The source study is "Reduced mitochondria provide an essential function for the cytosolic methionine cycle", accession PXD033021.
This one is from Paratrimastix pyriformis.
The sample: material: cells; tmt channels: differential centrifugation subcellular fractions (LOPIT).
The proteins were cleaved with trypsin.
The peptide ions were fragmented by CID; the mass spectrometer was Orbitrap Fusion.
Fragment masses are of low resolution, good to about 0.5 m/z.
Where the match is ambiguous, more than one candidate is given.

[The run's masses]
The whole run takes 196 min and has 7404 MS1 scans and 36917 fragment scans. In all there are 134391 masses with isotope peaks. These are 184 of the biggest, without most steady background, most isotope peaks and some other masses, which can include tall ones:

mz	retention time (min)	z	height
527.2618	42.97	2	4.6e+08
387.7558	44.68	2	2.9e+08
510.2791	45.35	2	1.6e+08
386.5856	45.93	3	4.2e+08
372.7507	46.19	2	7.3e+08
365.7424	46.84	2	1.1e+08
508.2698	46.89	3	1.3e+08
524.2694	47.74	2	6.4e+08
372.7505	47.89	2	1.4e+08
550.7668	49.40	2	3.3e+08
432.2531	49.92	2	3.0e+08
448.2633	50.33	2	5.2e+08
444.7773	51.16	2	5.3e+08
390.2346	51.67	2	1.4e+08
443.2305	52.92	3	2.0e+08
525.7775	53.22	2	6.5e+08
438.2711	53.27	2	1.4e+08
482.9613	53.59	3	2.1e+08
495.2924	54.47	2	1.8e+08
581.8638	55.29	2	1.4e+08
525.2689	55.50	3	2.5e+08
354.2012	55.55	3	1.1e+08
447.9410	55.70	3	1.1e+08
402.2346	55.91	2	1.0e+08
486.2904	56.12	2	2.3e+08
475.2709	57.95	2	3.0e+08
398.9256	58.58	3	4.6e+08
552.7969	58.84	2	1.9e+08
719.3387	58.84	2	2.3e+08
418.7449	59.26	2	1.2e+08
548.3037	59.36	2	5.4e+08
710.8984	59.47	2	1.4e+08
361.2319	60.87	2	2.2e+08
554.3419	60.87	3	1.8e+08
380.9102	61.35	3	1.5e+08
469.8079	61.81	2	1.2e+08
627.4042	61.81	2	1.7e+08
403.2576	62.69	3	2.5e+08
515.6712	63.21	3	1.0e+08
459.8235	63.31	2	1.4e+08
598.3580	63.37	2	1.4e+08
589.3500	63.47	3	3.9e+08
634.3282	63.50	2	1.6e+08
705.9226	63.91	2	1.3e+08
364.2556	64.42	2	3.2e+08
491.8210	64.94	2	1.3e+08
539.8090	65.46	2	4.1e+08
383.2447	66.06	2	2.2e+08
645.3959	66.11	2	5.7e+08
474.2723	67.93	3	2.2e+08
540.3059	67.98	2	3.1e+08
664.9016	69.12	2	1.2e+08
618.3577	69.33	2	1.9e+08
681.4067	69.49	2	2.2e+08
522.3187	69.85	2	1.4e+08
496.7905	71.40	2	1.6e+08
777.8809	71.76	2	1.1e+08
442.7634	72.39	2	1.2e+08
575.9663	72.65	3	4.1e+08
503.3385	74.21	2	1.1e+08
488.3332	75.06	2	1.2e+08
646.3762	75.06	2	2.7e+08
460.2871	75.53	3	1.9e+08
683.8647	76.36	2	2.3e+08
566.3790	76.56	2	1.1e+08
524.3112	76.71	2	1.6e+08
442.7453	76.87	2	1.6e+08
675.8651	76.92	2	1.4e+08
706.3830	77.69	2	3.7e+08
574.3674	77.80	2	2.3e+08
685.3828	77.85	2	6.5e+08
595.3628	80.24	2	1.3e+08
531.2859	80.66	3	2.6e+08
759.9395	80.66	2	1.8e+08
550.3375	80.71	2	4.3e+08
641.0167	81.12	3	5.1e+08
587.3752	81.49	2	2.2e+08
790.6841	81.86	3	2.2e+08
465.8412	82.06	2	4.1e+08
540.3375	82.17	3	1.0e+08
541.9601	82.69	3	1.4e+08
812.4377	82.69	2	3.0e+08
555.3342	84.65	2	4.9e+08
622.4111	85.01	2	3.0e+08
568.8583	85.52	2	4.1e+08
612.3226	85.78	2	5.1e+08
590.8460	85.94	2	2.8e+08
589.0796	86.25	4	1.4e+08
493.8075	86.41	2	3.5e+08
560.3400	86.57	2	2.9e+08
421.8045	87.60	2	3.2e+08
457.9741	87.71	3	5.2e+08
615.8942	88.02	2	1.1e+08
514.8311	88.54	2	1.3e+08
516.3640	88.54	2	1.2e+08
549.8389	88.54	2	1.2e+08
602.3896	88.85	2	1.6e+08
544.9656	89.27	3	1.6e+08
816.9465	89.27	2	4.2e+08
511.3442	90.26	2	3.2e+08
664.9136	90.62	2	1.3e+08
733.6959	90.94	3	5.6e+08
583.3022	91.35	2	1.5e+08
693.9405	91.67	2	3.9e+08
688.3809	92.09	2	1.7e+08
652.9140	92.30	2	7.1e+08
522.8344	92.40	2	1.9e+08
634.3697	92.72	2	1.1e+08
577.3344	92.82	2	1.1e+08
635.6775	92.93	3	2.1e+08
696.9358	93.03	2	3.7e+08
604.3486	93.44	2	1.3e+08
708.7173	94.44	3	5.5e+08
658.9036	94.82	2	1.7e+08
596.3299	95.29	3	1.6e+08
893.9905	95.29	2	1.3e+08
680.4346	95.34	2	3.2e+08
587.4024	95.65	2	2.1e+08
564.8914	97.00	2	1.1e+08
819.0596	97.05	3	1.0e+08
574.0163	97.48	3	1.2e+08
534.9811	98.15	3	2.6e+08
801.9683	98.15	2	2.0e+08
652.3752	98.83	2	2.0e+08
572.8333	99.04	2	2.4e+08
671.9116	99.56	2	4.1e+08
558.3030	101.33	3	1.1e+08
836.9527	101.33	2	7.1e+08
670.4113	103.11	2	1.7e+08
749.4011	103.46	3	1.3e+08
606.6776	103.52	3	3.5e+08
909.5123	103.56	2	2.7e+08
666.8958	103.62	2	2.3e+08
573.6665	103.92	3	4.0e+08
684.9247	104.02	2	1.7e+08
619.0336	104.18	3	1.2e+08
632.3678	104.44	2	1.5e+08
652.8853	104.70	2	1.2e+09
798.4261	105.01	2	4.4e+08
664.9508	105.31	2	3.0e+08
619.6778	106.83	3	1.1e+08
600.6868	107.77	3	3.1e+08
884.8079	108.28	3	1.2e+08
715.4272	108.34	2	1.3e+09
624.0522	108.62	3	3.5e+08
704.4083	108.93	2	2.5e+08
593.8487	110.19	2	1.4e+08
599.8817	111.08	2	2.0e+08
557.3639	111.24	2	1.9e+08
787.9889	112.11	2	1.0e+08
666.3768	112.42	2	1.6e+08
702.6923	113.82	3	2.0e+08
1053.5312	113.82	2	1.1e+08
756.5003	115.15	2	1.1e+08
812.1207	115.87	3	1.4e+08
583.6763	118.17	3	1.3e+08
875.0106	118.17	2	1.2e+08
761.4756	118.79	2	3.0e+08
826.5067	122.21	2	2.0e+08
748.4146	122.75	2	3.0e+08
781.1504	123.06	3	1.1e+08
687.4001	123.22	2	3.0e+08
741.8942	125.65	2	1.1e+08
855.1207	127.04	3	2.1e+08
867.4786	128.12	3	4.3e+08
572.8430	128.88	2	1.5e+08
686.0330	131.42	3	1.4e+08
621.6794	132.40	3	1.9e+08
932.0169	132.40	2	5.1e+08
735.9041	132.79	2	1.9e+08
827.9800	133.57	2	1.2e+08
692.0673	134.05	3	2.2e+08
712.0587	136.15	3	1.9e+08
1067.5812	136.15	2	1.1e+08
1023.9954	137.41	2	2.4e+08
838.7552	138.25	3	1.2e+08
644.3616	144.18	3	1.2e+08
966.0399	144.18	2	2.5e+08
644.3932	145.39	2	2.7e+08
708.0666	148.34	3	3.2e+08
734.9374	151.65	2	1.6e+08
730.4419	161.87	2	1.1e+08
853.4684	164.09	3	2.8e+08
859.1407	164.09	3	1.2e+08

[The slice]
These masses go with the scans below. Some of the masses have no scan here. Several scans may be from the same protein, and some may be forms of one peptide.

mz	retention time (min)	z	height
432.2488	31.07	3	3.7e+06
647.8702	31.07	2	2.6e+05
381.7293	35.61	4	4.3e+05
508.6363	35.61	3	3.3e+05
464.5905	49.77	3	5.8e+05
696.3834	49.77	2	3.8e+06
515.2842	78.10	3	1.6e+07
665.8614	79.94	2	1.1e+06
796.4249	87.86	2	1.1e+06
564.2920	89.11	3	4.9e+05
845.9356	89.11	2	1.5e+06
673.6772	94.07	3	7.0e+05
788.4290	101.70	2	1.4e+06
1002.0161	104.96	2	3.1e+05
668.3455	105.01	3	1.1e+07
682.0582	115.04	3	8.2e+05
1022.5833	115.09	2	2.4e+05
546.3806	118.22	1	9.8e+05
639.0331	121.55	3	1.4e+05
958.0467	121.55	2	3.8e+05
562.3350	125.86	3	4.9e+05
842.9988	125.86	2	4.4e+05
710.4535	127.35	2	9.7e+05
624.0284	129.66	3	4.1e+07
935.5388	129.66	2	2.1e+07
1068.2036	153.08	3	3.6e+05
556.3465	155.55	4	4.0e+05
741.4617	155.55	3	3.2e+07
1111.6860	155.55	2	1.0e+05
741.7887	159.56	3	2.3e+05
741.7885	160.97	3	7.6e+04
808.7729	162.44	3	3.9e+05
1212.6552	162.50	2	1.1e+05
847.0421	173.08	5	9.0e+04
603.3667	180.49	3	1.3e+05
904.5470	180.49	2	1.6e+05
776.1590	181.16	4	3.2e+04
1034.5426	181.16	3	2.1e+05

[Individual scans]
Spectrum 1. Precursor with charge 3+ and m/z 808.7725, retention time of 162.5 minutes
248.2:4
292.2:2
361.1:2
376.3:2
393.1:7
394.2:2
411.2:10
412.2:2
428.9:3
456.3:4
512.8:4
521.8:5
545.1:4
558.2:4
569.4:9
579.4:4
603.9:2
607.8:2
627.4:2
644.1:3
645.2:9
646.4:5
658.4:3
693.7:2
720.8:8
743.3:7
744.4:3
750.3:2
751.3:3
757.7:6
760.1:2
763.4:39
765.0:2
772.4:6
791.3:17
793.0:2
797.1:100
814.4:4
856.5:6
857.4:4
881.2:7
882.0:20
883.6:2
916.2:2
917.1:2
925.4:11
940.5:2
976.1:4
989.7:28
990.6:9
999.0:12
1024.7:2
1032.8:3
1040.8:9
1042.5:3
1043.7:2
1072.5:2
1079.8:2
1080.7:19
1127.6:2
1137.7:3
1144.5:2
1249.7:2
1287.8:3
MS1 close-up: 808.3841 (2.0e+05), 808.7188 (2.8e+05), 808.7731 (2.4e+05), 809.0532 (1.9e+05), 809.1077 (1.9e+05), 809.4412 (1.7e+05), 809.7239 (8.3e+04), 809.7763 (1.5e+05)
Peaks accounted for: 797.1 is y15-H2O²⁺ | 925.4 is y9-H2O | 569.4 is b3-H2O or b8²⁺ | 1040.8 is y10 | 814.4 is b5 | 976.1 is b16²⁺ | 1032.8 is b17²⁺ | 658.4 is y6 | 1137.7 is b8 | 1287.8 is y12 | 361.1 is y3 | 1127.6 is y11 | 1024.7 is b7
Possible sequences:
1) [+229.1629]-ELDINPLLC[+57.0215]SPDGILALDAR, probability 90%
From: Acetyl-CoA synthetase (PAPYR_1269, A0ABQ8UX06)

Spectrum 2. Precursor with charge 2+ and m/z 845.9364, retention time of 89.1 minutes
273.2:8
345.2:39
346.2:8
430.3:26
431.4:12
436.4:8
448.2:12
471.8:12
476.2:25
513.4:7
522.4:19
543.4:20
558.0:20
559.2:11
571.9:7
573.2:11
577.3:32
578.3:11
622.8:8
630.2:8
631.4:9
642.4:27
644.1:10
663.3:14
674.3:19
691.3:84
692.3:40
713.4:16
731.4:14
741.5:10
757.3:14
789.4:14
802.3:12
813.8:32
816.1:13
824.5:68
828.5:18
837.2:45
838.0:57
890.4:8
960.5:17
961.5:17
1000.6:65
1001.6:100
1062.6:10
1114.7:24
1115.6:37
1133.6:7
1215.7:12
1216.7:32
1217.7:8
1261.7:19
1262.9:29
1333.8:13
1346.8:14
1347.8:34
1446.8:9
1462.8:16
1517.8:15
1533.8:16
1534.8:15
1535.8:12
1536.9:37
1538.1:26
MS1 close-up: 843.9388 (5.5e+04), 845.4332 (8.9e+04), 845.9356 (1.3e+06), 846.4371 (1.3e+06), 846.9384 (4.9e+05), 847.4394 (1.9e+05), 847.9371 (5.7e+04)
Peaks accounted for: 691.3 is b4 | 1000.6 is y10 | 837.2 is precursor-H2O²⁺ | 692.3 is b4 13C | 345.2 is b1 | 577.3 is b3 | 430.3 is y4 | 476.2 is b2 | 1114.7 is y11 | 558.0 is y11²⁺ | 1261.7 is b10 | 674.3 is b4-NH3 | 960.5 is b7 | 713.4 is y7-H2O | 731.4 is y7 | 1346.8 is y13 | 663.3 is a4 | 1215.7 is y12 | 448.2 is a2 | 578.3 is b3 13C | 630.2 is y6
Possible sequences:
1) [+229.1629]-DMTNPTATAEAIAR, probability 99%
From: Acetyl-CoA synthetase (PAPYR_1269, A0ABQ8UX06)

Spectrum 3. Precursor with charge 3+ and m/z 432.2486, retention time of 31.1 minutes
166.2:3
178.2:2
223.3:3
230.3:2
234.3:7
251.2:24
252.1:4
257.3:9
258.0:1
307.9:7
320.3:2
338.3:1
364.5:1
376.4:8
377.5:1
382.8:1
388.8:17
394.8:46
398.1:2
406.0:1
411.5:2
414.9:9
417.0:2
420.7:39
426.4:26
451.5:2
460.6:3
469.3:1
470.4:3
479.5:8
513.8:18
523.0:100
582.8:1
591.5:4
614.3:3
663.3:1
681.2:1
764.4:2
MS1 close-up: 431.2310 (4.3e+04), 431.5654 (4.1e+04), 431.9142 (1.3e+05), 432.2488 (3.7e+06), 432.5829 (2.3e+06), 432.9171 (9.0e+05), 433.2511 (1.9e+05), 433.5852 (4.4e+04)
Peaks accounted for: 523.0 is y7²⁺ | 394.8 is y8³⁺ | 426.4 is precursor-H2O³⁺ | 251.2 is b2 | 388.8 is y8-H2O³⁺ | 257.3 is y2²⁺ | 414.9 is y5²⁺ | 376.4 is y1 | 479.5 is y6²⁺ | 307.9 is y3²⁺ | 591.5 is y8²⁺ | 223.3 is a2 | 470.4 is y6-H2O²⁺ | 460.6 is b8²⁺ | 614.3 is y3 | 451.5 is b8-H2O²⁺ | 377.5 is y1 13C
Possible sequences:
1) LHSETITHK[+229.1629], probability 99%
From: Acetyl-CoA synthetase (PAPYR_1269, A0ABQ8UX06)

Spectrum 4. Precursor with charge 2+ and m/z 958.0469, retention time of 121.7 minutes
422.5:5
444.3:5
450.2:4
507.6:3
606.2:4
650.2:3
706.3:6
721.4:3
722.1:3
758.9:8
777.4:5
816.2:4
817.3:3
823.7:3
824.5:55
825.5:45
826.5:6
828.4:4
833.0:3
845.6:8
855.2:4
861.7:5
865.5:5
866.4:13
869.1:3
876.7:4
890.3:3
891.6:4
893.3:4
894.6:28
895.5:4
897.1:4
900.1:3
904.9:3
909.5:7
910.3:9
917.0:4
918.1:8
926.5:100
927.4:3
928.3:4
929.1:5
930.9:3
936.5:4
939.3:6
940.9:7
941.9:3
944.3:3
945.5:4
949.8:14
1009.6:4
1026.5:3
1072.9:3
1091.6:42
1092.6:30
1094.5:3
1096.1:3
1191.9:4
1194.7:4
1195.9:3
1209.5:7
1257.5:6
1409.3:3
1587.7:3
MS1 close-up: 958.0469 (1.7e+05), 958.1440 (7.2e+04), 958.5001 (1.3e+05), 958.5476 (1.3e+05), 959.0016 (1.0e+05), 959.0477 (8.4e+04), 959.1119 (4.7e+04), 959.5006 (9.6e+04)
Peaks accounted for: 824.5 is y7 | 1091.6 is b9 | 1092.6 is b9 13C | 1194.7 is y11 | 450.2 is b2 | 721.4 is b5
Possible sequences:
1) [+229.1629]-GYGLTGPTDPQLVVLR, probability 90%
From: PH domain-containing protein (PAPYR_3037, A0ABQ8UTV2)

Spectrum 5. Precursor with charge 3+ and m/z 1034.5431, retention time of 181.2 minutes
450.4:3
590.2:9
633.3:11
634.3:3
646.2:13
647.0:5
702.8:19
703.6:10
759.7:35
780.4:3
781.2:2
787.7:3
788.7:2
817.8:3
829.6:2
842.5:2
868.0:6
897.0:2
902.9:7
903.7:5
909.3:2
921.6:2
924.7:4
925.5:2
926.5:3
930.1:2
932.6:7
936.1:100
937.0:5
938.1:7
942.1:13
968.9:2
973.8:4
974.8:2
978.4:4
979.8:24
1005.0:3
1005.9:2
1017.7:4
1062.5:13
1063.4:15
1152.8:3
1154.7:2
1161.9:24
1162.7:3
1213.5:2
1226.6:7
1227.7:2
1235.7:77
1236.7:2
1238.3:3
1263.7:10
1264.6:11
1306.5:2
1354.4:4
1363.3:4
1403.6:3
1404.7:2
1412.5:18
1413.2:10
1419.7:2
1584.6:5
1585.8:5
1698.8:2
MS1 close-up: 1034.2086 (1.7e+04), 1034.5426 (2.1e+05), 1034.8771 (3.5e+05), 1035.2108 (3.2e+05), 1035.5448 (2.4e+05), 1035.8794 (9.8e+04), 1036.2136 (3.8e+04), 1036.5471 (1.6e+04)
Peaks accounted for: 759.7 is b9²⁺ | 1161.9 is b16²⁺ | 702.8 is b8²⁺ | 1412.5 is b21²⁺ | 646.2 is b7²⁺ | 1062.5 is b14²⁺ | 633.3 is y6 | 1263.7 is b18²⁺ or a7 | 590.2 is b6²⁺ | 868.0 is b11²⁺ | 1585.8 is y14 13C | 1584.6 is y14 | 978.4 is y9 | 1005.0 is b13²⁺ | 634.3 is y6 13C | 780.4 is y7
Possible sequences:
1) [+229.1629]-LK[+229.1629]DAYEIILGC[+57.0215]NC[+57.0215]DPTFGPTVLF, probability 99%
From: Acetyl-CoA synthetase (PAPYR_1269, A0ABQ8UX06)

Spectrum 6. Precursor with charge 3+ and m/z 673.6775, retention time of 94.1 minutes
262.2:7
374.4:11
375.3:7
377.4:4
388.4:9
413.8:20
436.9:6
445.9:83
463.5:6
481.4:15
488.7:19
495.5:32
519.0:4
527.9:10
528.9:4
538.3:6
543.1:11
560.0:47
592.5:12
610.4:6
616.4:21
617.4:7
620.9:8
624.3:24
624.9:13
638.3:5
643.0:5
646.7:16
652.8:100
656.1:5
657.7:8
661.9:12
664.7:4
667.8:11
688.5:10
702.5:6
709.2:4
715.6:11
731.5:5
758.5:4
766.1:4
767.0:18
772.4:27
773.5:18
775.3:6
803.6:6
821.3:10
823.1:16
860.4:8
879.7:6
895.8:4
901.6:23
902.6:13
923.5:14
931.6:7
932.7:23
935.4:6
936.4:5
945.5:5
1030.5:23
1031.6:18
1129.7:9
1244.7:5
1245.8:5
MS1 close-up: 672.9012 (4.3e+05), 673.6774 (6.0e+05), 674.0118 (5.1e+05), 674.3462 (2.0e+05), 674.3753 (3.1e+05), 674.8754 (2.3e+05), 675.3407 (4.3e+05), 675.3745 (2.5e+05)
Peaks accounted for: 652.8 is b10²⁺ | 445.9 is b6²⁺ | 560.0 is b8²⁺ | 495.5 is b7²⁺ | 772.4 is y7 | 624.3 is b9²⁺ | 1030.5 is y9 | 901.6 is y8 | 616.4 is y5 | 1031.6 is y9 13C | 823.1 is b13²⁺ | 902.6 is y8 13C | 715.6 is y6 | 667.8 is precursor-H2O³⁺ | 388.4 is b5²⁺ | 1129.7 is y10 | 262.2 is y2 | 617.4 is y5 13C | 879.7 is b14²⁺ | 775.3 is b5 | 610.4 is a4 | 702.5 is b11²⁺ | 638.3 is b4 | 1244.7 is y11 | 1245.8 is y11 13C | 377.4 is b1
Possible sequences:
1) [+229.1629]-FM[+15.9949]GGHDVEEGVQILSR, probability 99%
From: Acetyl-CoA synthetase (PAPYR_1269, A0ABQ8UX06)

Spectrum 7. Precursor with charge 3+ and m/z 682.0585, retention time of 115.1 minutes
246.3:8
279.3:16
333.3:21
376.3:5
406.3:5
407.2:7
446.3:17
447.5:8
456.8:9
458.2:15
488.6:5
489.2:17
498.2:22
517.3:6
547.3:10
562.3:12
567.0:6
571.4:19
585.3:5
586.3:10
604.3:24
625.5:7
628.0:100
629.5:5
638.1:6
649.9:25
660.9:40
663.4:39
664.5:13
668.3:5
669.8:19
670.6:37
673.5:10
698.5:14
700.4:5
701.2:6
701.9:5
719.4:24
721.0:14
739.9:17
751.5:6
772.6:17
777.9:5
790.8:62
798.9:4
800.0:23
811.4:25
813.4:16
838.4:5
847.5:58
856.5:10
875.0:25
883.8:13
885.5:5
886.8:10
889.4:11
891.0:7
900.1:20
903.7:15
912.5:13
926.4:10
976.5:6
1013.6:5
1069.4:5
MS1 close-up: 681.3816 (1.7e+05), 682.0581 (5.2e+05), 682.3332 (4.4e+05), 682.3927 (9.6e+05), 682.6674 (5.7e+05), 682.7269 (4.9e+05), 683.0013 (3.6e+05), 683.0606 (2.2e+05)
Peaks accounted for: 628.0 is b9²⁺ | 790.8 is y8 or b13-H2O²⁺ | 847.5 is b14-H2O²⁺ | 663.4 is b10²⁺ | 811.4 is b5 | 719.4 is y7 | 604.3 is y6 | 800.0 is b13²⁺ | 333.3 is y3 | 900.1 is b15²⁺ | 571.4 is b8²⁺ | 446.3 is y4 | 458.2 is a2 | 903.7 is y9 | 698.5 is b4 | 721.0 is b11²⁺ | 912.5 is b6 | 562.3 is b8-H2O²⁺ | 856.5 is b14²⁺ | 547.3 is y5 | 586.3 is y6-H2O | 246.3 is y2 | 891.0 is b15-H2O²⁺ | 567.0 is y11²⁺ | 885.5 is y9-H2O | 585.3 is b3
Possible sequences:
1) [+229.1629]-QQVLLTTQLADGTLSAR, probability 99%
From: PH domain-containing protein (PAPYR_3037, A0ABQ8UTV2)

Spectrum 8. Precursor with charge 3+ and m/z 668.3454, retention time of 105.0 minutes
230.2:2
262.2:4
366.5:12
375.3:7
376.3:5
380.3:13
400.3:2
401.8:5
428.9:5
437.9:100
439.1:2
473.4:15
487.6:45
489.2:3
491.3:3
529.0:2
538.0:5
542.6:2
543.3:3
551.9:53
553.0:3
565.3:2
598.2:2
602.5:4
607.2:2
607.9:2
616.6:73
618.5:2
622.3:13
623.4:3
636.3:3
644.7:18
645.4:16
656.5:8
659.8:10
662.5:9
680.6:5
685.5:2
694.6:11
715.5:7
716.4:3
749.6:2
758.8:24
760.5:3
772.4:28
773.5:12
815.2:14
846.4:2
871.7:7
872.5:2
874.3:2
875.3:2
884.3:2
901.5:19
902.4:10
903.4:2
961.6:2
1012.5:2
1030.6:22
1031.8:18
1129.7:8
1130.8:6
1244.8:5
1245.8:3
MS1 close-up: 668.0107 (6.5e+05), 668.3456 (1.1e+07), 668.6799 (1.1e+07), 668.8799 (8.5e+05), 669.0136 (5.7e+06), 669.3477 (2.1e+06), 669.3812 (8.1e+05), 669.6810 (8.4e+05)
Relative to scan 6, the neutral mass is about 16.00 Da lighter. Shared peaks include that scan's y2, y6, y7, y8, y9, y10 and y11. Moved by the same mass, divided by the ion's charge: that scan's b4 to 622.3, b5²⁺ to 380.3, b6²⁺ to 437.9, b7²⁺ to 487.6, b8²⁺ to 551.9.
Peaks accounted for: 437.9 is b6²⁺ | 616.6 is b9²⁺ or y5 | 551.9 is b8²⁺ | 487.6 is b7²⁺ | 772.4 is y7 | 758.8 is b12²⁺ | 1030.6 is y9 | 901.5 is y8 | 644.7 is b10²⁺ | 1031.8 is y9 13C | 815.2 is b13²⁺ | 622.3 is b4 | 380.3 is b5²⁺ | 773.5 is y7 13C | 694.6 is b11²⁺ | 902.4 is y8 13C | 662.5 is precursor-H2O³⁺ | 1129.7 is y10 | 871.7 is b14²⁺ | 715.5 is y6 | 375.3 is y3 | 1130.8 is y10 13C | 1244.8 is y11 | 262.2 is y2 | 1245.8 is y11 13C | 623.4 is b4 13C | 716.4 is y6 13C | 874.3 is b6 | 565.3 is b3 | 1012.5 is y9-H2O
Possible sequences:
1) [+229.1629]-FMGGHDVEEGVQILSR, probability 99%
From: Acetyl-CoA synthetase (PAPYR_1269, A0ABQ8UX06)

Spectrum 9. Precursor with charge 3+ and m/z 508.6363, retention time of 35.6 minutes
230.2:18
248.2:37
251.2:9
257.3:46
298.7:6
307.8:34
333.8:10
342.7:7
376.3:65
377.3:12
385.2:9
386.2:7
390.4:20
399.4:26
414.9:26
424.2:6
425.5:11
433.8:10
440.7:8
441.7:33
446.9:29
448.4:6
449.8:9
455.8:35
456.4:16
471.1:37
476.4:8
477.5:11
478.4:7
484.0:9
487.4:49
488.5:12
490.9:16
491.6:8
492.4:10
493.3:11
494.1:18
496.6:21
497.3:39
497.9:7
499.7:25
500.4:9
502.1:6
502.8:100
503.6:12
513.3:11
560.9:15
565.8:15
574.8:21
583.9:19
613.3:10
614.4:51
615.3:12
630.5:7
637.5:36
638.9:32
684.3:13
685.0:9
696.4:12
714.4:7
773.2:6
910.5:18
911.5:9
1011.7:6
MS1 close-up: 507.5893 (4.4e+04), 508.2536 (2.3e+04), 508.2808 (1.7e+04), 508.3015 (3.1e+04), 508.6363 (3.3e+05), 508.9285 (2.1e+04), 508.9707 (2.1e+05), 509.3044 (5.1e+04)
Compared with scan 3, the neutral mass is about 229.16 Da heavier. The peaks in common include that scan's y1, y2²⁺, y3, y3²⁺ and y5²⁺. Moved by the same mass, divided by the ion's charge: scan 3's b8²⁺ to 574.8.
Peaks accounted for: 502.8 is precursor-H2O³⁺ | 376.3 is y1 | 614.4 is y3 | 257.3 is y2²⁺ | 497.3 is b7-H2O²⁺ | 455.8 is b6²⁺ | 307.8 is y3²⁺ | 446.9 is b6-H2O²⁺ | 414.9 is y5²⁺ | 399.4 is b5²⁺ | 574.8 is b8²⁺ | 390.4 is b5-H2O²⁺ | 910.5 is b6 | 565.8 is b8-H2O²⁺ | 615.3 is y3 13C | 377.3 is y1 13C | 696.4 is b4 | 513.3 is y2 | 911.5 is b6 13C | 1011.7 is b7
Possible sequences:
1) [+229.1629]-LHSETITHK[+229.1629], probability 90%
From: Acetyl-CoA synthetase (PAPYR_1269, A0ABQ8UX06)

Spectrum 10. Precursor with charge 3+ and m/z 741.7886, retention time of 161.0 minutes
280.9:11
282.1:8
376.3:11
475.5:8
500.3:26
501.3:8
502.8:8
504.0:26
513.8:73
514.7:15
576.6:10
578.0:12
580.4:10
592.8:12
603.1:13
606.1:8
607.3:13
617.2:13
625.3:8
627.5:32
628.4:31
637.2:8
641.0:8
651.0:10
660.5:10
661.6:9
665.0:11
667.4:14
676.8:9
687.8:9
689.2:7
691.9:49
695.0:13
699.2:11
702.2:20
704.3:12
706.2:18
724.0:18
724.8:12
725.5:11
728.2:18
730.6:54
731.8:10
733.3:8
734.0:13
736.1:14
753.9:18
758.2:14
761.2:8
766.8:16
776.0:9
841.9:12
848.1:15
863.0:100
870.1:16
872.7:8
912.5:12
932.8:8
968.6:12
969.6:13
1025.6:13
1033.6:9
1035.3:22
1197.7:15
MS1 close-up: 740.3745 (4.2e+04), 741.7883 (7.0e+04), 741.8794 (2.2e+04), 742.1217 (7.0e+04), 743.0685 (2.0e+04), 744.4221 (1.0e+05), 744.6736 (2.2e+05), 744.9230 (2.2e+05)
Peaks accounted for: 863.0 is b12²⁺ | 513.8 is b6²⁺ | 691.9 is b9²⁺ | 627.5 is b8²⁺ or b2-NH3 | 500.3 is y4 | 1197.7 is y10 | 736.1 is precursor-H2O³⁺ | 1025.6 is b15²⁺ | 969.6 is y8 | 968.6 is b14²⁺ | 501.3 is y4 13C
Possible sequences:
1) [+229.1629]-GK[+229.1629]APVN[+0.9840]IDQLIDVILR, probability 95%
From: Acetyl-CoA synthetase (PAPYR_1269, A0ABQ8UX06)

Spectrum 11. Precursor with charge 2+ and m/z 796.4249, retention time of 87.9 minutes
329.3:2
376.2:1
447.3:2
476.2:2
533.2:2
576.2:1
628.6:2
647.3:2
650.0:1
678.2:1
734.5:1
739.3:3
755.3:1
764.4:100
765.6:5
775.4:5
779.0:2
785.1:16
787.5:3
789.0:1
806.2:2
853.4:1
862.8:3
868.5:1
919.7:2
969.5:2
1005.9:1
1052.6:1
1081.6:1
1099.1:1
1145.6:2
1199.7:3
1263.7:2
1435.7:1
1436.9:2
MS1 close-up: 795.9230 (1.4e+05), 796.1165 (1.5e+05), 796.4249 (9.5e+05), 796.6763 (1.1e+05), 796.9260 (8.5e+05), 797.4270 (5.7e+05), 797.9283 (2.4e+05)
Peaks accounted for: 787.5 is precursor-H2O²⁺ | 739.3 is y4 | 447.3 is y2 | 329.3 is b1 | 1263.7 is y8 | 969.5 is y6 | 476.2 is b2 | 1145.6 is b7 | 853.4 is b5
Possible sequences:
1) [+229.1629]-VFM[+15.9949]TEYEAK[+229.1629], probability 90%
From: Acetyl-CoA synthetase (PAPYR_1269, A0ABQ8UX06)

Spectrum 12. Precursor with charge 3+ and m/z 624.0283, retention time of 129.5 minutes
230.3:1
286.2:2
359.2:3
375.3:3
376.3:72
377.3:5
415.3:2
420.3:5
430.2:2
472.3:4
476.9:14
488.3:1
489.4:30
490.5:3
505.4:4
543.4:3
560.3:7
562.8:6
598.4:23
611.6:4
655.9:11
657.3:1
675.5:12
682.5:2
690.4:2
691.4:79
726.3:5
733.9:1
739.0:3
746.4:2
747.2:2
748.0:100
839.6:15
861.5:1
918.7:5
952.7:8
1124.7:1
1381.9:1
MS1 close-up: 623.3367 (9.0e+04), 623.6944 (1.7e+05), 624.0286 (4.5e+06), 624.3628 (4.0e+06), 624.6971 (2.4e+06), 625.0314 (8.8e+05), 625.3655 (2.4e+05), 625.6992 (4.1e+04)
Peaks accounted for: 748.0 is b13²⁺ | 691.4 is b12²⁺ | 376.3 is y1 | 489.4 is y2 | 598.4 is b10²⁺ | 839.6 is b6 | 476.9 is b7²⁺ | 675.5 is y4 | 655.9 is b11²⁺ | 952.7 is b7 | 560.3 is y3 | 562.8 is b9²⁺ | 377.3 is y1 13C | 726.3 is b5 | 420.3 is b6²⁺ | 918.7 is y7 | 505.4 is b8²⁺ | 611.6 is b4 | 472.3 is y2-NH3 | 359.2 is y1-NH3 | 490.5 is y2 13C | 739.0 is b13-H2O²⁺ | 543.4 is y3-NH3 | 746.4 is y5 | 682.5 is b12-H2O²⁺ | 415.3 is b2 | 1381.9 is b12 | 861.5 is y6 | 1124.7 is b9
Possible sequences:
1) [+229.1629]-ANPVDILGDADAIK[+229.1629], probability 99%
From: Acetyl-CoA synthetase (PAPYR_1269, A0ABQ8UX06)

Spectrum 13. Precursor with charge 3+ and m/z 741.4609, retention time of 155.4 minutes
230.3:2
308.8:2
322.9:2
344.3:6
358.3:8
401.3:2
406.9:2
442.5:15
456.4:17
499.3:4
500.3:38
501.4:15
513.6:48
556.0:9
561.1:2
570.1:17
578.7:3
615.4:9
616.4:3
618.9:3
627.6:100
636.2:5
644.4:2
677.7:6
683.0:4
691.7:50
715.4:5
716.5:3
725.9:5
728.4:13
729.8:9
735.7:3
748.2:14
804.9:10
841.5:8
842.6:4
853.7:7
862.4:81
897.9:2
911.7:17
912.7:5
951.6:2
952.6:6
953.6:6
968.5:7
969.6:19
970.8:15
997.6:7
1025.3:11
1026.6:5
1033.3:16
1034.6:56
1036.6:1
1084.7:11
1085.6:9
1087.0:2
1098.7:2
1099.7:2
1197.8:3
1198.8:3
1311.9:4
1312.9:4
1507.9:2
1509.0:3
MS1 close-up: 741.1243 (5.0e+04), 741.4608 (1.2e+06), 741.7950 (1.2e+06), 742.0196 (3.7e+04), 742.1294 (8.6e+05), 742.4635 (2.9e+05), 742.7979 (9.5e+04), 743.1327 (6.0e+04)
Relative to scan 10, the neutral mass is about 0.98 Da lighter. The peaks in common include scan 10's b6²⁺, b9²⁺, y4, y8 and y10.
Peaks accounted for: 627.6 is b8²⁺ | 862.4 is b12²⁺ | 691.7 is b9²⁺ | 513.6 is b6²⁺ | 500.3 is y4 | 969.6 is y8 | 570.1 is b7²⁺ | 456.4 is b5²⁺ | 911.7 is b13²⁺ or b5 | 501.4 is y4 13C | 748.2 is b10²⁺ | 728.4 is y6 | 1084.7 is y9 | 804.9 is b11²⁺ | 1085.6 is y9 13C | 615.4 is y5 | 841.5 is y7 | 358.3 is b3²⁺ | 952.6 is y8-NH3 | 715.4 is b3 | 1311.9 is y11 | 842.6 is y7 13C | 1197.8 is y10 | 716.5 is b3 13C | 951.6 is y8-H2O | 406.9 is b4²⁺ | 322.9 is b2²⁺ | 401.3 is y3 | 644.4 is b2 | 1507.9 is y13
Possible sequences:
1) [+229.1629]-GK[+229.1629]APVNIDQLIDVILR, probability 99%
From: Acetyl-CoA synthetase (PAPYR_1269, A0ABQ8UX06)

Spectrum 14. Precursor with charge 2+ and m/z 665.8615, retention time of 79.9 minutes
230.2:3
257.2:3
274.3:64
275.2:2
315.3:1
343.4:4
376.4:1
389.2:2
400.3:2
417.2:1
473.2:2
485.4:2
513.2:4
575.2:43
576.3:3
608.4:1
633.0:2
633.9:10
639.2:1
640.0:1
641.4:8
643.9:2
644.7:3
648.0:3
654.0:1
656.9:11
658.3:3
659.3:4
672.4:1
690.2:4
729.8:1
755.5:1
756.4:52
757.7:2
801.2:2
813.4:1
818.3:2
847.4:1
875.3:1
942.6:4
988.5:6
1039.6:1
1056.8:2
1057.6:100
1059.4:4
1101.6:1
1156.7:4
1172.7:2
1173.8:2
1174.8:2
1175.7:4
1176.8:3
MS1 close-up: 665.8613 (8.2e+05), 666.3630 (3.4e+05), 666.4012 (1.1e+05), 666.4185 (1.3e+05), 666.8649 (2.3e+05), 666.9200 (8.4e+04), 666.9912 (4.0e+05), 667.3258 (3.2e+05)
Peaks accounted for: 1057.6 is b8 | 274.3 is y2 | 756.4 is b5 | 575.2 is y5 | 656.9 is precursor-H2O²⁺ | 641.4 is b4 | 988.5 is y9 | 942.6 is b7 | 513.2 is b3 | 690.2 is y6 | 1156.7 is b9 | 343.4 is b1 | 257.2 is y2-NH3 | 576.3 is y5 13C | 389.2 is y3 | 400.3 is b2
Possible sequences:
1) [+229.1629]-LGLQN[+0.9840]GEDVR, probability 98%
From: Acetyl-CoA synthetase (PAPYR_1269, A0ABQ8UX06)

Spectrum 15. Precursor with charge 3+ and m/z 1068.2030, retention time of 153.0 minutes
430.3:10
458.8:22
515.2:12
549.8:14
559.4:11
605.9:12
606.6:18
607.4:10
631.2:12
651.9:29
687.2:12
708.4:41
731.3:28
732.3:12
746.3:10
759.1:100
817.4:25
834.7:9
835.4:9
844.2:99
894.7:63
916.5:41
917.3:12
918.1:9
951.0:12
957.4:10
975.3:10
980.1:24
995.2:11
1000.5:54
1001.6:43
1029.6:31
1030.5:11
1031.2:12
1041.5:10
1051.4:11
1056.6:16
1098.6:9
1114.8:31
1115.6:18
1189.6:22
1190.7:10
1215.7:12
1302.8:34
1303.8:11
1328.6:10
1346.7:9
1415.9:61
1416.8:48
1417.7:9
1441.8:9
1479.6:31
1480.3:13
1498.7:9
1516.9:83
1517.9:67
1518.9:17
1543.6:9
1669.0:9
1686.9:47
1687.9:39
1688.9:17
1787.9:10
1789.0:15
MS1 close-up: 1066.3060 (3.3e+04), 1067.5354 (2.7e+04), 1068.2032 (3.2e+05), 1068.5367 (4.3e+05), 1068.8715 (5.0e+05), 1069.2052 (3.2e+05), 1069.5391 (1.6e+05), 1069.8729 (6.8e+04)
Against scan 2, this peptide measures about 1511.73 Da heavier. The peaks in common include scan 2's y4, y10, y11, y12 and y13.
Peaks accounted for: 759.1 is b12²⁺ | 844.2 is y16²⁺ | 1516.9 is b12 | 1517.9 is b12 13C | 894.7 is y17²⁺ | 1415.9 is b11 | 1000.5 is y10 | 1416.8 is b11 13C | 1686.9 is y16 | 1001.6 is y10 13C | 708.4 is b11²⁺ | 916.5 is b7 | 1687.9 is y16 13C | 1302.8 is b10 | 1479.6 is b26²⁺ | 1029.6 is b8 | 1114.8 is y11 | 731.3 is y7 or y14²⁺ | 817.4 is b6 | 1189.6 is b9 | 1115.6 is y11 13C | 951.0 is y18²⁺ | 1215.7 is y12 | 631.2 is b4 | 917.3 is b7 13C | 1303.8 is b10 13C | 559.4 is y5 | 1030.5 is b8 13C | 430.3 is y4 | 746.3 is b5 | 1787.9 is y17 | 1190.7 is b9 13C | 1346.7 is y13 | 1498.7 is b12-H2O
Possible sequences:
1) [+229.1629]-DANTDAVLC[+57.0215]ILTPQDMTNPTATAEAIAR, probability 99%
From: Acetyl-CoA synthetase (PAPYR_1269, A0ABQ8UX06)

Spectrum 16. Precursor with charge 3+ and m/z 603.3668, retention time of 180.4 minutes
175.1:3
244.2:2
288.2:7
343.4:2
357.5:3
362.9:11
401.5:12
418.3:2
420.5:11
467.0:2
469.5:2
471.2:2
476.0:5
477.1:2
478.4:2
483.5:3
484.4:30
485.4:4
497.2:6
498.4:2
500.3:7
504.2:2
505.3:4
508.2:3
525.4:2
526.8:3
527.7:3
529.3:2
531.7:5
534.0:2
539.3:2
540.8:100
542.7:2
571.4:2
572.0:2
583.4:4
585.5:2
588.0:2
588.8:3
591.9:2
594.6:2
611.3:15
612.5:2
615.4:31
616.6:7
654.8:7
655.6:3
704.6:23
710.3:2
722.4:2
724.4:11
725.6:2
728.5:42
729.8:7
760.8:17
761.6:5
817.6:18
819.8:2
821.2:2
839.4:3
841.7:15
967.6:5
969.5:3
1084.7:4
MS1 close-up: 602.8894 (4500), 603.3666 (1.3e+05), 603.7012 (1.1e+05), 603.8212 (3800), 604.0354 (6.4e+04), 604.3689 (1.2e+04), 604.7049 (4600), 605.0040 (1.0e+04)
Compared with scan 13, this peptide measures about 414.28 Da lighter. The peaks in common include that scan's y3, y4, y5, y6, y7, y8 and y9. Moved by the same mass, divided by the ion's charge: that scan's b7²⁺ to 362.9 (b5²⁺ here), b8²⁺ to 420.5 (b6²⁺ here), b9²⁺ to 484.4 (b7²⁺ here), b10²⁺ to 540.8 (b8²⁺ here).
Peaks accounted for: 540.8 is b8²⁺ | 728.5 is y6 | 615.4 is y5 | 484.4 is b7²⁺ | 704.6 is b11²⁺ | 817.6 is b13²⁺ | 760.8 is b12²⁺ | 611.3 is b4 | 841.7 is y7 | 401.5 is y3 | 724.4 is b5 | 362.9 is b5²⁺ | 420.5 is b6²⁺ | 288.2 is y2 | 500.3 is y4 | 497.2 is b3 | 967.6 is b7 | 1084.7 is y9 | 839.4 is b6 | 969.5 is y8 | 175.1 is y1 | 498.4 is b3 13C | 725.6 is b5 13C
Possible sequences:
1) [+229.1629]-APVNIDQLIDVILR, probability 99%
From: Acetyl-CoA synthetase (PAPYR_1269, A0ABQ8UX06)

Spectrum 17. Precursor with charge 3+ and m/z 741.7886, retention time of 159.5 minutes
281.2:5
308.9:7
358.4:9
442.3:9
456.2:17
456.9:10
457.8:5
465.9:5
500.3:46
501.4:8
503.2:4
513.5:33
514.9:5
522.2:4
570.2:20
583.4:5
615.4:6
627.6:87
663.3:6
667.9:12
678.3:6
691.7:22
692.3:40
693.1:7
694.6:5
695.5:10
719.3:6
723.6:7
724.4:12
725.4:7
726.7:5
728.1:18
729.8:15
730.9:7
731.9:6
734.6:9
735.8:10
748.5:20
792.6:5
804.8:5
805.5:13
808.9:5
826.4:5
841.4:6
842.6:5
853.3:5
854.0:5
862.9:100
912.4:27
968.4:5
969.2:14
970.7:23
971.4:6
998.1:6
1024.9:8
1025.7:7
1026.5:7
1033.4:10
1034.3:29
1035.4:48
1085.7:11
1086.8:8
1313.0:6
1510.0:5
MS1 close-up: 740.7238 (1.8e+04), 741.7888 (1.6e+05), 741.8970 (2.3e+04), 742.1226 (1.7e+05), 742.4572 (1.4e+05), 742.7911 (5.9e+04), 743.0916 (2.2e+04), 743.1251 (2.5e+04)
The same precursor as scan 10. A modification may sit on another residue here, which would move the fragments between the two sites. Recurring here: scan 10's b6²⁺, b9²⁺, b12²⁺ and y4.
Peaks accounted for: 862.9 is b12²⁺ | 627.6 is b8²⁺ | 500.3 is y4 | 692.3 is b9²⁺ | 513.5 is b6²⁺ | 912.4 is b13²⁺ | 970.7 is y8 | 570.2 is b7²⁺ | 748.5 is b10²⁺ | 456.2 is b5²⁺ | 1085.7 is y9 | 735.8 is precursor-H2O³⁺ | 358.4 is b3²⁺ | 1086.8 is y9 13C | 501.4 is y4 13C | 615.4 is y5 | 841.4 is y7
Possible sequences:
1) [+229.1629]-GK[+229.1629]APVNIDQ[+0.9840]LIDVILR, probability 90%
From: Acetyl-CoA synthetase (PAPYR_1269, A0ABQ8UX06)

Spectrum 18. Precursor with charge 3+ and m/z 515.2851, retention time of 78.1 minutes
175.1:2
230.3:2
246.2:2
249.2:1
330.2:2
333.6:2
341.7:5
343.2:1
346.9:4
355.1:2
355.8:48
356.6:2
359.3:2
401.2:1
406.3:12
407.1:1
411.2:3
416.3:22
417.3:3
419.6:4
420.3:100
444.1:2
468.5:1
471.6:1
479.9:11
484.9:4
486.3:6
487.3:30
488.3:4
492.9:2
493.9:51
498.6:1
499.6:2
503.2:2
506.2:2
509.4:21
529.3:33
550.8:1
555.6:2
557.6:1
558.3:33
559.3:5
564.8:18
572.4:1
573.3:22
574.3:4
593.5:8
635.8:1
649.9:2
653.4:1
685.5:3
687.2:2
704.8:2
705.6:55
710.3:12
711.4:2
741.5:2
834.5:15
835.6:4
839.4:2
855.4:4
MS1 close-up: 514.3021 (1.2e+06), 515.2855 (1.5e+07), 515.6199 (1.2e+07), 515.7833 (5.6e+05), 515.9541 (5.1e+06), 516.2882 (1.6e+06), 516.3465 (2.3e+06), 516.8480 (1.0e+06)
Peaks accounted for: 420.3 is b5²⁺ | 705.6 is y7 | 493.9 is b6²⁺ | 355.8 is b4²⁺ | 558.3 is y6 | 529.3 is b7²⁺ | 487.3 is y5 | 573.3 is b3 | 416.3 is y4 | 509.4 is precursor-H2O³⁺ | 564.8 is b8²⁺ | 834.5 is y8 | 710.3 is b4 | 593.5 is b9²⁺ | 486.3 is y9²⁺ | 559.3 is y6 13C | 488.3 is y5 13C | 484.9 is b6-H2O²⁺ | 574.3 is b3 13C | 835.6 is y8 13C | 685.5 is b11²⁺ | 417.3 is y4 13C | 175.1 is y1 | 711.4 is b4 13C | 649.9 is b10²⁺ | 246.2 is y2 | 444.1 is b2 | 839.4 is b5
Possible sequences:
1) [+229.1629]-LTEHEFAAGLAR, probability 65%
2) [+229.1629]-LTEHEFAAGIAR, probability 30%
These differ only by I and L, which have the same mass.
From: Uncharacterized protein (PAPYR_7484, A0ABQ8UD26)

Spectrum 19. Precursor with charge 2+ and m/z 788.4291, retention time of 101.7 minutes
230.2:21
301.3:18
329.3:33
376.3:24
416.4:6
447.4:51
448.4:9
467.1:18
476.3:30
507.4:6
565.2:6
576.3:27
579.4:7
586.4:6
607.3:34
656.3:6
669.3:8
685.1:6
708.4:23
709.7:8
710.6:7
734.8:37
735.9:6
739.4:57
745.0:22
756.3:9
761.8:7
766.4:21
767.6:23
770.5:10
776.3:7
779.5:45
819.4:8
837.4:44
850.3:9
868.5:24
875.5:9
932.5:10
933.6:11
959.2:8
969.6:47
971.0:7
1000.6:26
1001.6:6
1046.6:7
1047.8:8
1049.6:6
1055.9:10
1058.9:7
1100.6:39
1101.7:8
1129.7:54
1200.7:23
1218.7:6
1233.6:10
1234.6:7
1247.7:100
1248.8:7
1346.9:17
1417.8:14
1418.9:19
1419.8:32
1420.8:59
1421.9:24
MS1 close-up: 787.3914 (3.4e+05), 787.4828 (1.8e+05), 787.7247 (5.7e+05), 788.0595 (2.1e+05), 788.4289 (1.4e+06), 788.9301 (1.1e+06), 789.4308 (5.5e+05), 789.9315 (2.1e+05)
Against scan 11, the neutral mass is about 15.99 Da lighter. Recurring here: scan 11's b1, b2, y2, y4 and y6. Shifted by that mass: scan 11's b5 to 837.4, b7 to 1129.7, y8 to 1247.7.
Peaks accounted for: 1247.7 is y8 | 739.4 is y4 | 1129.7 is b7 | 447.4 is y2 | 969.6 is y6 | 779.5 is precursor-H2O²⁺ | 837.4 is b5 | 1100.6 is y7 | 607.3 is b3 | 329.3 is b1 | 476.3 is b2 | 576.3 is y3 | 1000.6 is b6 | 868.5 is y5 | 376.3 is y1 | 708.4 is b4 | 1200.7 is b8 | 301.3 is a1 | 1101.7 is y7 13C | 819.4 is b5-H2O | 579.4 is a3 | 1248.8 is y8 13C | 1001.6 is b6 13C
Possible sequences:
1) [+229.1629]-VFMTEYEAK[+229.1629], probability 99%
From: Acetyl-CoA synthetase (PAPYR_1269, A0ABQ8UX06)

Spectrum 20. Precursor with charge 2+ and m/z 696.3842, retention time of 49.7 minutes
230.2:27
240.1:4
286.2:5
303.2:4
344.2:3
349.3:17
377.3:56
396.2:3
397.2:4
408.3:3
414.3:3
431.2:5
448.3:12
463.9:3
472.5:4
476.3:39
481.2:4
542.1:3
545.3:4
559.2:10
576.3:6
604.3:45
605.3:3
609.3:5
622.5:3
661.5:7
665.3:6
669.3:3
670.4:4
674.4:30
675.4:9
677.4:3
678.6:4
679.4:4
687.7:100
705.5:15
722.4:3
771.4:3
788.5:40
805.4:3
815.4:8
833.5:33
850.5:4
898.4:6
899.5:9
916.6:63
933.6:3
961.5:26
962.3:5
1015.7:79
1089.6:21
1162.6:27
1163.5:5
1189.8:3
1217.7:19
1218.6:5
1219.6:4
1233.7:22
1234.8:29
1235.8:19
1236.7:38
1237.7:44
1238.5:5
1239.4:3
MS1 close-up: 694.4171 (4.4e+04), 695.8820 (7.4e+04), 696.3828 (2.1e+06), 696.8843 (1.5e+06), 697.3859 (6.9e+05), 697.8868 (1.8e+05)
Peaks accounted for: 687.7 is precursor-H2O²⁺ | 1015.7 is y8 | 916.6 is y7 | 377.3 is b1 | 604.3 is b3 | 788.5 is y6 | 476.3 is b2 | 833.5 is b5 | 961.5 is b6 | 1089.6 is b7 | 1217.7 is b8 | 349.3 is a1 | 705.5 is b4 | 448.3 is a2 | 559.2 is y4 | 899.5 is y7-NH3 | 815.4 is b5-H2O | 576.3 is a3 | 898.4 is y7-H2O | 962.3 is b6 13C | 431.2 is y3 | 286.2 is y2-NH3 | 1218.6 is b8 13C | 303.2 is y2 | 670.4 is y5-NH3 | 933.6 is a6 | 414.3 is y3-NH3 | 605.3 is b3 13C | 344.2 is y5²⁺ | 771.4 is y6-NH3 | 1189.8 is a8
Possible sequences:
1) [+229.1629]-FVQTQQQQR, probability 99%
From: Uncharacterized protein (PAPYR_7484, A0ABQ8UD26)

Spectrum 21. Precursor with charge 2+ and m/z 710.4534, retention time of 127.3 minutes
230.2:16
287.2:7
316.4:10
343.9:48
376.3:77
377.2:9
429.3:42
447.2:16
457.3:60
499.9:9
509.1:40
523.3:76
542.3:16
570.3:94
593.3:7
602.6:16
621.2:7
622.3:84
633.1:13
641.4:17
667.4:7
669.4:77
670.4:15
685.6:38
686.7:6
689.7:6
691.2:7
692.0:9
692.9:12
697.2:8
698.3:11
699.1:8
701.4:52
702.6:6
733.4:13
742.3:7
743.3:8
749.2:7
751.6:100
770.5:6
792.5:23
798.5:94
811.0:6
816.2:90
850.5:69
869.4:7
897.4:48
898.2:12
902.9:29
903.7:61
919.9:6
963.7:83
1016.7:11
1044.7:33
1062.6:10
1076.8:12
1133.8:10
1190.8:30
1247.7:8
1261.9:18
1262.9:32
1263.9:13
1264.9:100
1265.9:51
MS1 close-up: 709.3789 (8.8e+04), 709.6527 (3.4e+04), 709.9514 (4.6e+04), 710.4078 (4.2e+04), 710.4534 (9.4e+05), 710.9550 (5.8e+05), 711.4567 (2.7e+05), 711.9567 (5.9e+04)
Peaks accounted for: 751.6 is y4 | 798.5 is b6 | 570.3 is b4 | 622.3 is y3 | 963.7 is y6 | 669.4 is b5 | 376.3 is y1 | 523.3 is y2 | 850.5 is y5 | 457.3 is b3 | 701.4 is precursor-H2O²⁺ | 897.4 is b7 | 429.3 is a3 | 1044.7 is b8 | 641.4 is a5 | 542.3 is a4 | 670.4 is b5 13C | 733.4 is y4-H2O | 1076.8 is y7 | 1133.8 is y8 | 377.2 is y1 13C | 287.2 is b1 | 869.4 is a7 | 770.5 is a6
Possible sequences:
1) [+229.1629]-GGILVEVFK[+229.1629], probability 99%
From: Acetyl-CoA synthetase (PAPYR_1269, A0ABQ8UX06)

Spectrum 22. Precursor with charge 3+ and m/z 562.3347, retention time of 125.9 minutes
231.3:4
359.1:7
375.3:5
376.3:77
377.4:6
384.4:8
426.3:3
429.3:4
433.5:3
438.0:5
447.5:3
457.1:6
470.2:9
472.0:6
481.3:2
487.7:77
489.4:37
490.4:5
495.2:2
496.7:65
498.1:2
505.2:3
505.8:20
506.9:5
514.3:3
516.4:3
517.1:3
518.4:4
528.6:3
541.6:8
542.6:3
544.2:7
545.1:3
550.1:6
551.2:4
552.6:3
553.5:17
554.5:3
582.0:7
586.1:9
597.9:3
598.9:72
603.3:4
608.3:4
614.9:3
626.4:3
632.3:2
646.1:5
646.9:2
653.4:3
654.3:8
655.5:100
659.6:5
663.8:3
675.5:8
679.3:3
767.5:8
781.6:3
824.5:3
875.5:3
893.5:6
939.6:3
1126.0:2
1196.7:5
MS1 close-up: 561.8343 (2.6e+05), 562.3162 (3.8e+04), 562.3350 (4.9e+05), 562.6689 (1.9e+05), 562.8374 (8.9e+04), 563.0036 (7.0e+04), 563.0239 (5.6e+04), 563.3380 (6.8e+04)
Compared with scan 12, this peptide measures about 185.08 Da lighter. The peaks in common include that scan's y1, y2 and y4. Shifted by that mass, divided by the ion's charge: that scan's b4 to 426.3 (b2 here), b6 to 654.3 (b4 here), b7 to 767.5 (b5 here), b7²⁺ to 384.4 (b5²⁺ here), b9 to 939.6 (b7 here).
Peaks accounted for: 655.5 is b11²⁺ | 376.3 is y1 | 598.9 is b10²⁺ | 496.7 is b8-H2O²⁺ | 489.4 is y2 | 505.8 is b8²⁺ | 470.2 is b7²⁺ | 675.5 is y4 | 654.3 is b4 | 384.4 is b5²⁺ | 767.5 is b5 | 377.4 is y1 13C | 1196.7 is b10 | 490.4 is y2 13C | 426.3 is b2 | 516.4 is y8²⁺ | 824.5 is b6 | 939.6 is b7
Possible sequences:
1) [+229.1629]-PVDILGDADAIK[+229.1629], probability 99%
From: Acetyl-CoA synthetase (PAPYR_1269, A0ABQ8UX06)

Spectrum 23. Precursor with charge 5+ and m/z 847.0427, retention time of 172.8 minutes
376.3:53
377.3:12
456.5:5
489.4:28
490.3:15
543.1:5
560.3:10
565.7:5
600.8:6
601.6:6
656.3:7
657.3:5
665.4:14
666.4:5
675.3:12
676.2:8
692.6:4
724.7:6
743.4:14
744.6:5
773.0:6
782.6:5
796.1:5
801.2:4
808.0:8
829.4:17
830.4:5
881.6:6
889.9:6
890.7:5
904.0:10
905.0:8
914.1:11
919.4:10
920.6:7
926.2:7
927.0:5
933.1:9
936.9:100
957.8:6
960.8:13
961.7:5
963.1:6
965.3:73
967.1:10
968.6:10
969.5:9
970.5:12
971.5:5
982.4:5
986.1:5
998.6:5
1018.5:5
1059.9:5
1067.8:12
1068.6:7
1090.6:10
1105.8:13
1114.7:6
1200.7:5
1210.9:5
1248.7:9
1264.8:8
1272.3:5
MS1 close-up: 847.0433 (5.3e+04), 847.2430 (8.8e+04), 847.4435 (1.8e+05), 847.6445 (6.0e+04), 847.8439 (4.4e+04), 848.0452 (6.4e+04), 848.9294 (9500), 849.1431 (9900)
Peaks accounted for: 376.3 is y1 | 489.4 is y2 | 743.4 is b5 | 665.4 is b11²⁺ | 675.3 is y4 | 377.3 is y1 13C | 919.4 is y24³⁺ | 560.3 is y3 | 933.1 is y16²⁺ | 656.3 is b4 | 1200.7 is b10
Possible sequences:
1) [+229.1629]-LAEISPAAM[+15.9949]AEFNSFLPAAW[+3.9949]SHANPVDILGDADAIK[+229.1629], probability 30%
From: Acetyl-CoA synthetase (PAPYR_1269, A0ABQ8UX06), if the peptide is right

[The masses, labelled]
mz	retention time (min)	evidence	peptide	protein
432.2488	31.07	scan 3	LHSETITHK[+229.1629]	Acetyl-CoA synthetase (A0ABQ8UX06)
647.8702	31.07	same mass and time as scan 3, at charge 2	LHSETITHK[+229.1629]	Acetyl-CoA synthetase (A0ABQ8UX06)
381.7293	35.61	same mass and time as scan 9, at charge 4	[+229.1629]-LHSETITHK[+229.1629]	Acetyl-CoA synthetase (A0ABQ8UX06)
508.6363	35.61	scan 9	[+229.1629]-LHSETITHK[+229.1629]	Acetyl-CoA synthetase (A0ABQ8UX06)
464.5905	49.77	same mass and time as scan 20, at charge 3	[+229.1629]-FVQTQQQQR	Uncharacterized protein (A0ABQ8UD26)
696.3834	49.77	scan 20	[+229.1629]-FVQTQQQQR	Uncharacterized protein (A0ABQ8UD26)
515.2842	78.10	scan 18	[+229.1629]-LTEHEFAAGLAR (I or L uncertain)	Uncharacterized protein (A0ABQ8UD26)
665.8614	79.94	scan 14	[+229.1629]-LGLQN[+0.9840]GEDVR	Acetyl-CoA synthetase (A0ABQ8UX06)
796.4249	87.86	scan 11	[+229.1629]-VFM[+15.9949]TEYEAK[+229.1629]	Acetyl-CoA synthetase (A0ABQ8UX06)
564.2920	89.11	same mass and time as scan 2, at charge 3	[+229.1629]-DMTNPTATAEAIAR	Acetyl-CoA synthetase (A0ABQ8UX06)
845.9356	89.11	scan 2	[+229.1629]-DMTNPTATAEAIAR	Acetyl-CoA synthetase (A0ABQ8UX06)
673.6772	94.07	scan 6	[+229.1629]-FM[+15.9949]GGHDVEEGVQILSR	Acetyl-CoA synthetase (A0ABQ8UX06)
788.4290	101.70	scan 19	[+229.1629]-VFMTEYEAK[+229.1629]	Acetyl-CoA synthetase (A0ABQ8UX06)
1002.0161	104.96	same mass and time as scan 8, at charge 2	[+229.1629]-FMGGHDVEEGVQILSR	Acetyl-CoA synthetase (A0ABQ8UX06)
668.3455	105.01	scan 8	[+229.1629]-FMGGHDVEEGVQILSR	Acetyl-CoA synthetase (A0ABQ8UX06)
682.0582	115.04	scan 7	[+229.1629]-QQVLLTTQLADGTLSAR	PH domain-containing protein (A0ABQ8UTV2)
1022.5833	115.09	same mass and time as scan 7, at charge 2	[+229.1629]-QQVLLTTQLADGTLSAR	PH domain-containing protein (A0ABQ8UTV2)
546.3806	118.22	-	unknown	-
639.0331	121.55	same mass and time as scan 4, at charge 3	[+229.1629]-GYGLTGPTDPQLVVLR	PH domain-containing protein (A0ABQ8UTV2)
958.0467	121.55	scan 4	[+229.1629]-GYGLTGPTDPQLVVLR	PH domain-containing protein (A0ABQ8UTV2)
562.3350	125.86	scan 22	[+229.1629]-PVDILGDADAIK[+229.1629]	Acetyl-CoA synthetase (A0ABQ8UX06)
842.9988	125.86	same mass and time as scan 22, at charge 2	[+229.1629]-PVDILGDADAIK[+229.1629]	Acetyl-CoA synthetase (A0ABQ8UX06)
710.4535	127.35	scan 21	[+229.1629]-GGILVEVFK[+229.1629]	Acetyl-CoA synthetase (A0ABQ8UX06)
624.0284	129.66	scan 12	[+229.1629]-ANPVDILGDADAIK[+229.1629]	Acetyl-CoA synthetase (A0ABQ8UX06)
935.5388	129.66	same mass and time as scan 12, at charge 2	[+229.1629]-ANPVDILGDADAIK[+229.1629]	Acetyl-CoA synthetase (A0ABQ8UX06)
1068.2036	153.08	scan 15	[+229.1629]-DANTDAVLC[+57.0215]ILTPQDMTNPTATAEAIAR	Acetyl-CoA synthetase (A0ABQ8UX06)
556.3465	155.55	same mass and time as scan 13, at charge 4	[+229.1629]-GK[+229.1629]APVNIDQLIDVILR	Acetyl-CoA synthetase (A0ABQ8UX06)
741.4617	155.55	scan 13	[+229.1629]-GK[+229.1629]APVNIDQLIDVILR	Acetyl-CoA synthetase (A0ABQ8UX06)
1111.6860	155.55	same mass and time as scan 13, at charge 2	[+229.1629]-GK[+229.1629]APVNIDQLIDVILR	Acetyl-CoA synthetase (A0ABQ8UX06)
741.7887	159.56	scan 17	[+229.1629]-GK[+229.1629]APVNIDQ[+0.9840]LIDVILR	Acetyl-CoA synthetase (A0ABQ8UX06)
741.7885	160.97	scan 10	[+229.1629]-GK[+229.1629]APVN[+0.9840]IDQLIDVILR	Acetyl-CoA synthetase (A0ABQ8UX06)
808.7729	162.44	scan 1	[+229.1629]-ELDINPLLC[+57.0215]SPDGILALDAR	Acetyl-CoA synthetase (A0ABQ8UX06)
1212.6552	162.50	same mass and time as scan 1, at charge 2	[+229.1629]-ELDINPLLC[+57.0215]SPDGILALDAR	Acetyl-CoA synthetase (A0ABQ8UX06)
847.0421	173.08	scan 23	[+229.1629]-LAEISPAAM[+15.9949]AEFNSFLPAAW[+3.9949]SHANPVDILGDADAIK[+229.1629] (only a guess)	Acetyl-CoA synthetase (A0ABQ8UX06), if the peptide is right
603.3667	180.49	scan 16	[+229.1629]-APVNIDQLIDVILR	Acetyl-CoA synthetase (A0ABQ8UX06)
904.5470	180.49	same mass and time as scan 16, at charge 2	[+229.1629]-APVNIDQLIDVILR	Acetyl-CoA synthetase (A0ABQ8UX06)
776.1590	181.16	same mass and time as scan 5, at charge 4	[+229.1629]-LK[+229.1629]DAYEIILGC[+57.0215]NC[+57.0215]DPTFGPTVLF	Acetyl-CoA synthetase (A0ABQ8UX06)
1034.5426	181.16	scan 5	[+229.1629]-LK[+229.1629]DAYEIILGC[+57.0215]NC[+57.0215]DPTFGPTVLF	Acetyl-CoA synthetase (A0ABQ8UX06)

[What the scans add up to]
- Scans 1, 2, 3, 5, 6, 8, 9, 10, 11, 12, 13, 14, 15, 16, 17, 19, 21 and 22: 13 peptides of Acetyl-CoA synthetase (PAPYR_1269, A0ABQ8UX06). These scans cover residues 479-492, 503-530, 546-561, 624-632, 669-677, 685-694, 724-746, 749-757, 789-804 and 817-836 of its 862 residues. Scan 23 may belong here too.
- Scans 4 and 7: 2 peptides of PH domain-containing protein (PAPYR_3037, A0ABQ8UTV2). These scans cover residues 349-365 and 1269-1284 of its 1601 residues.
- Scans 18 and 20: 2 peptides of Uncharacterized protein (PAPYR_7484, A0ABQ8UD26). These scans cover residues 141-152 and 329-337 of its 380 residues.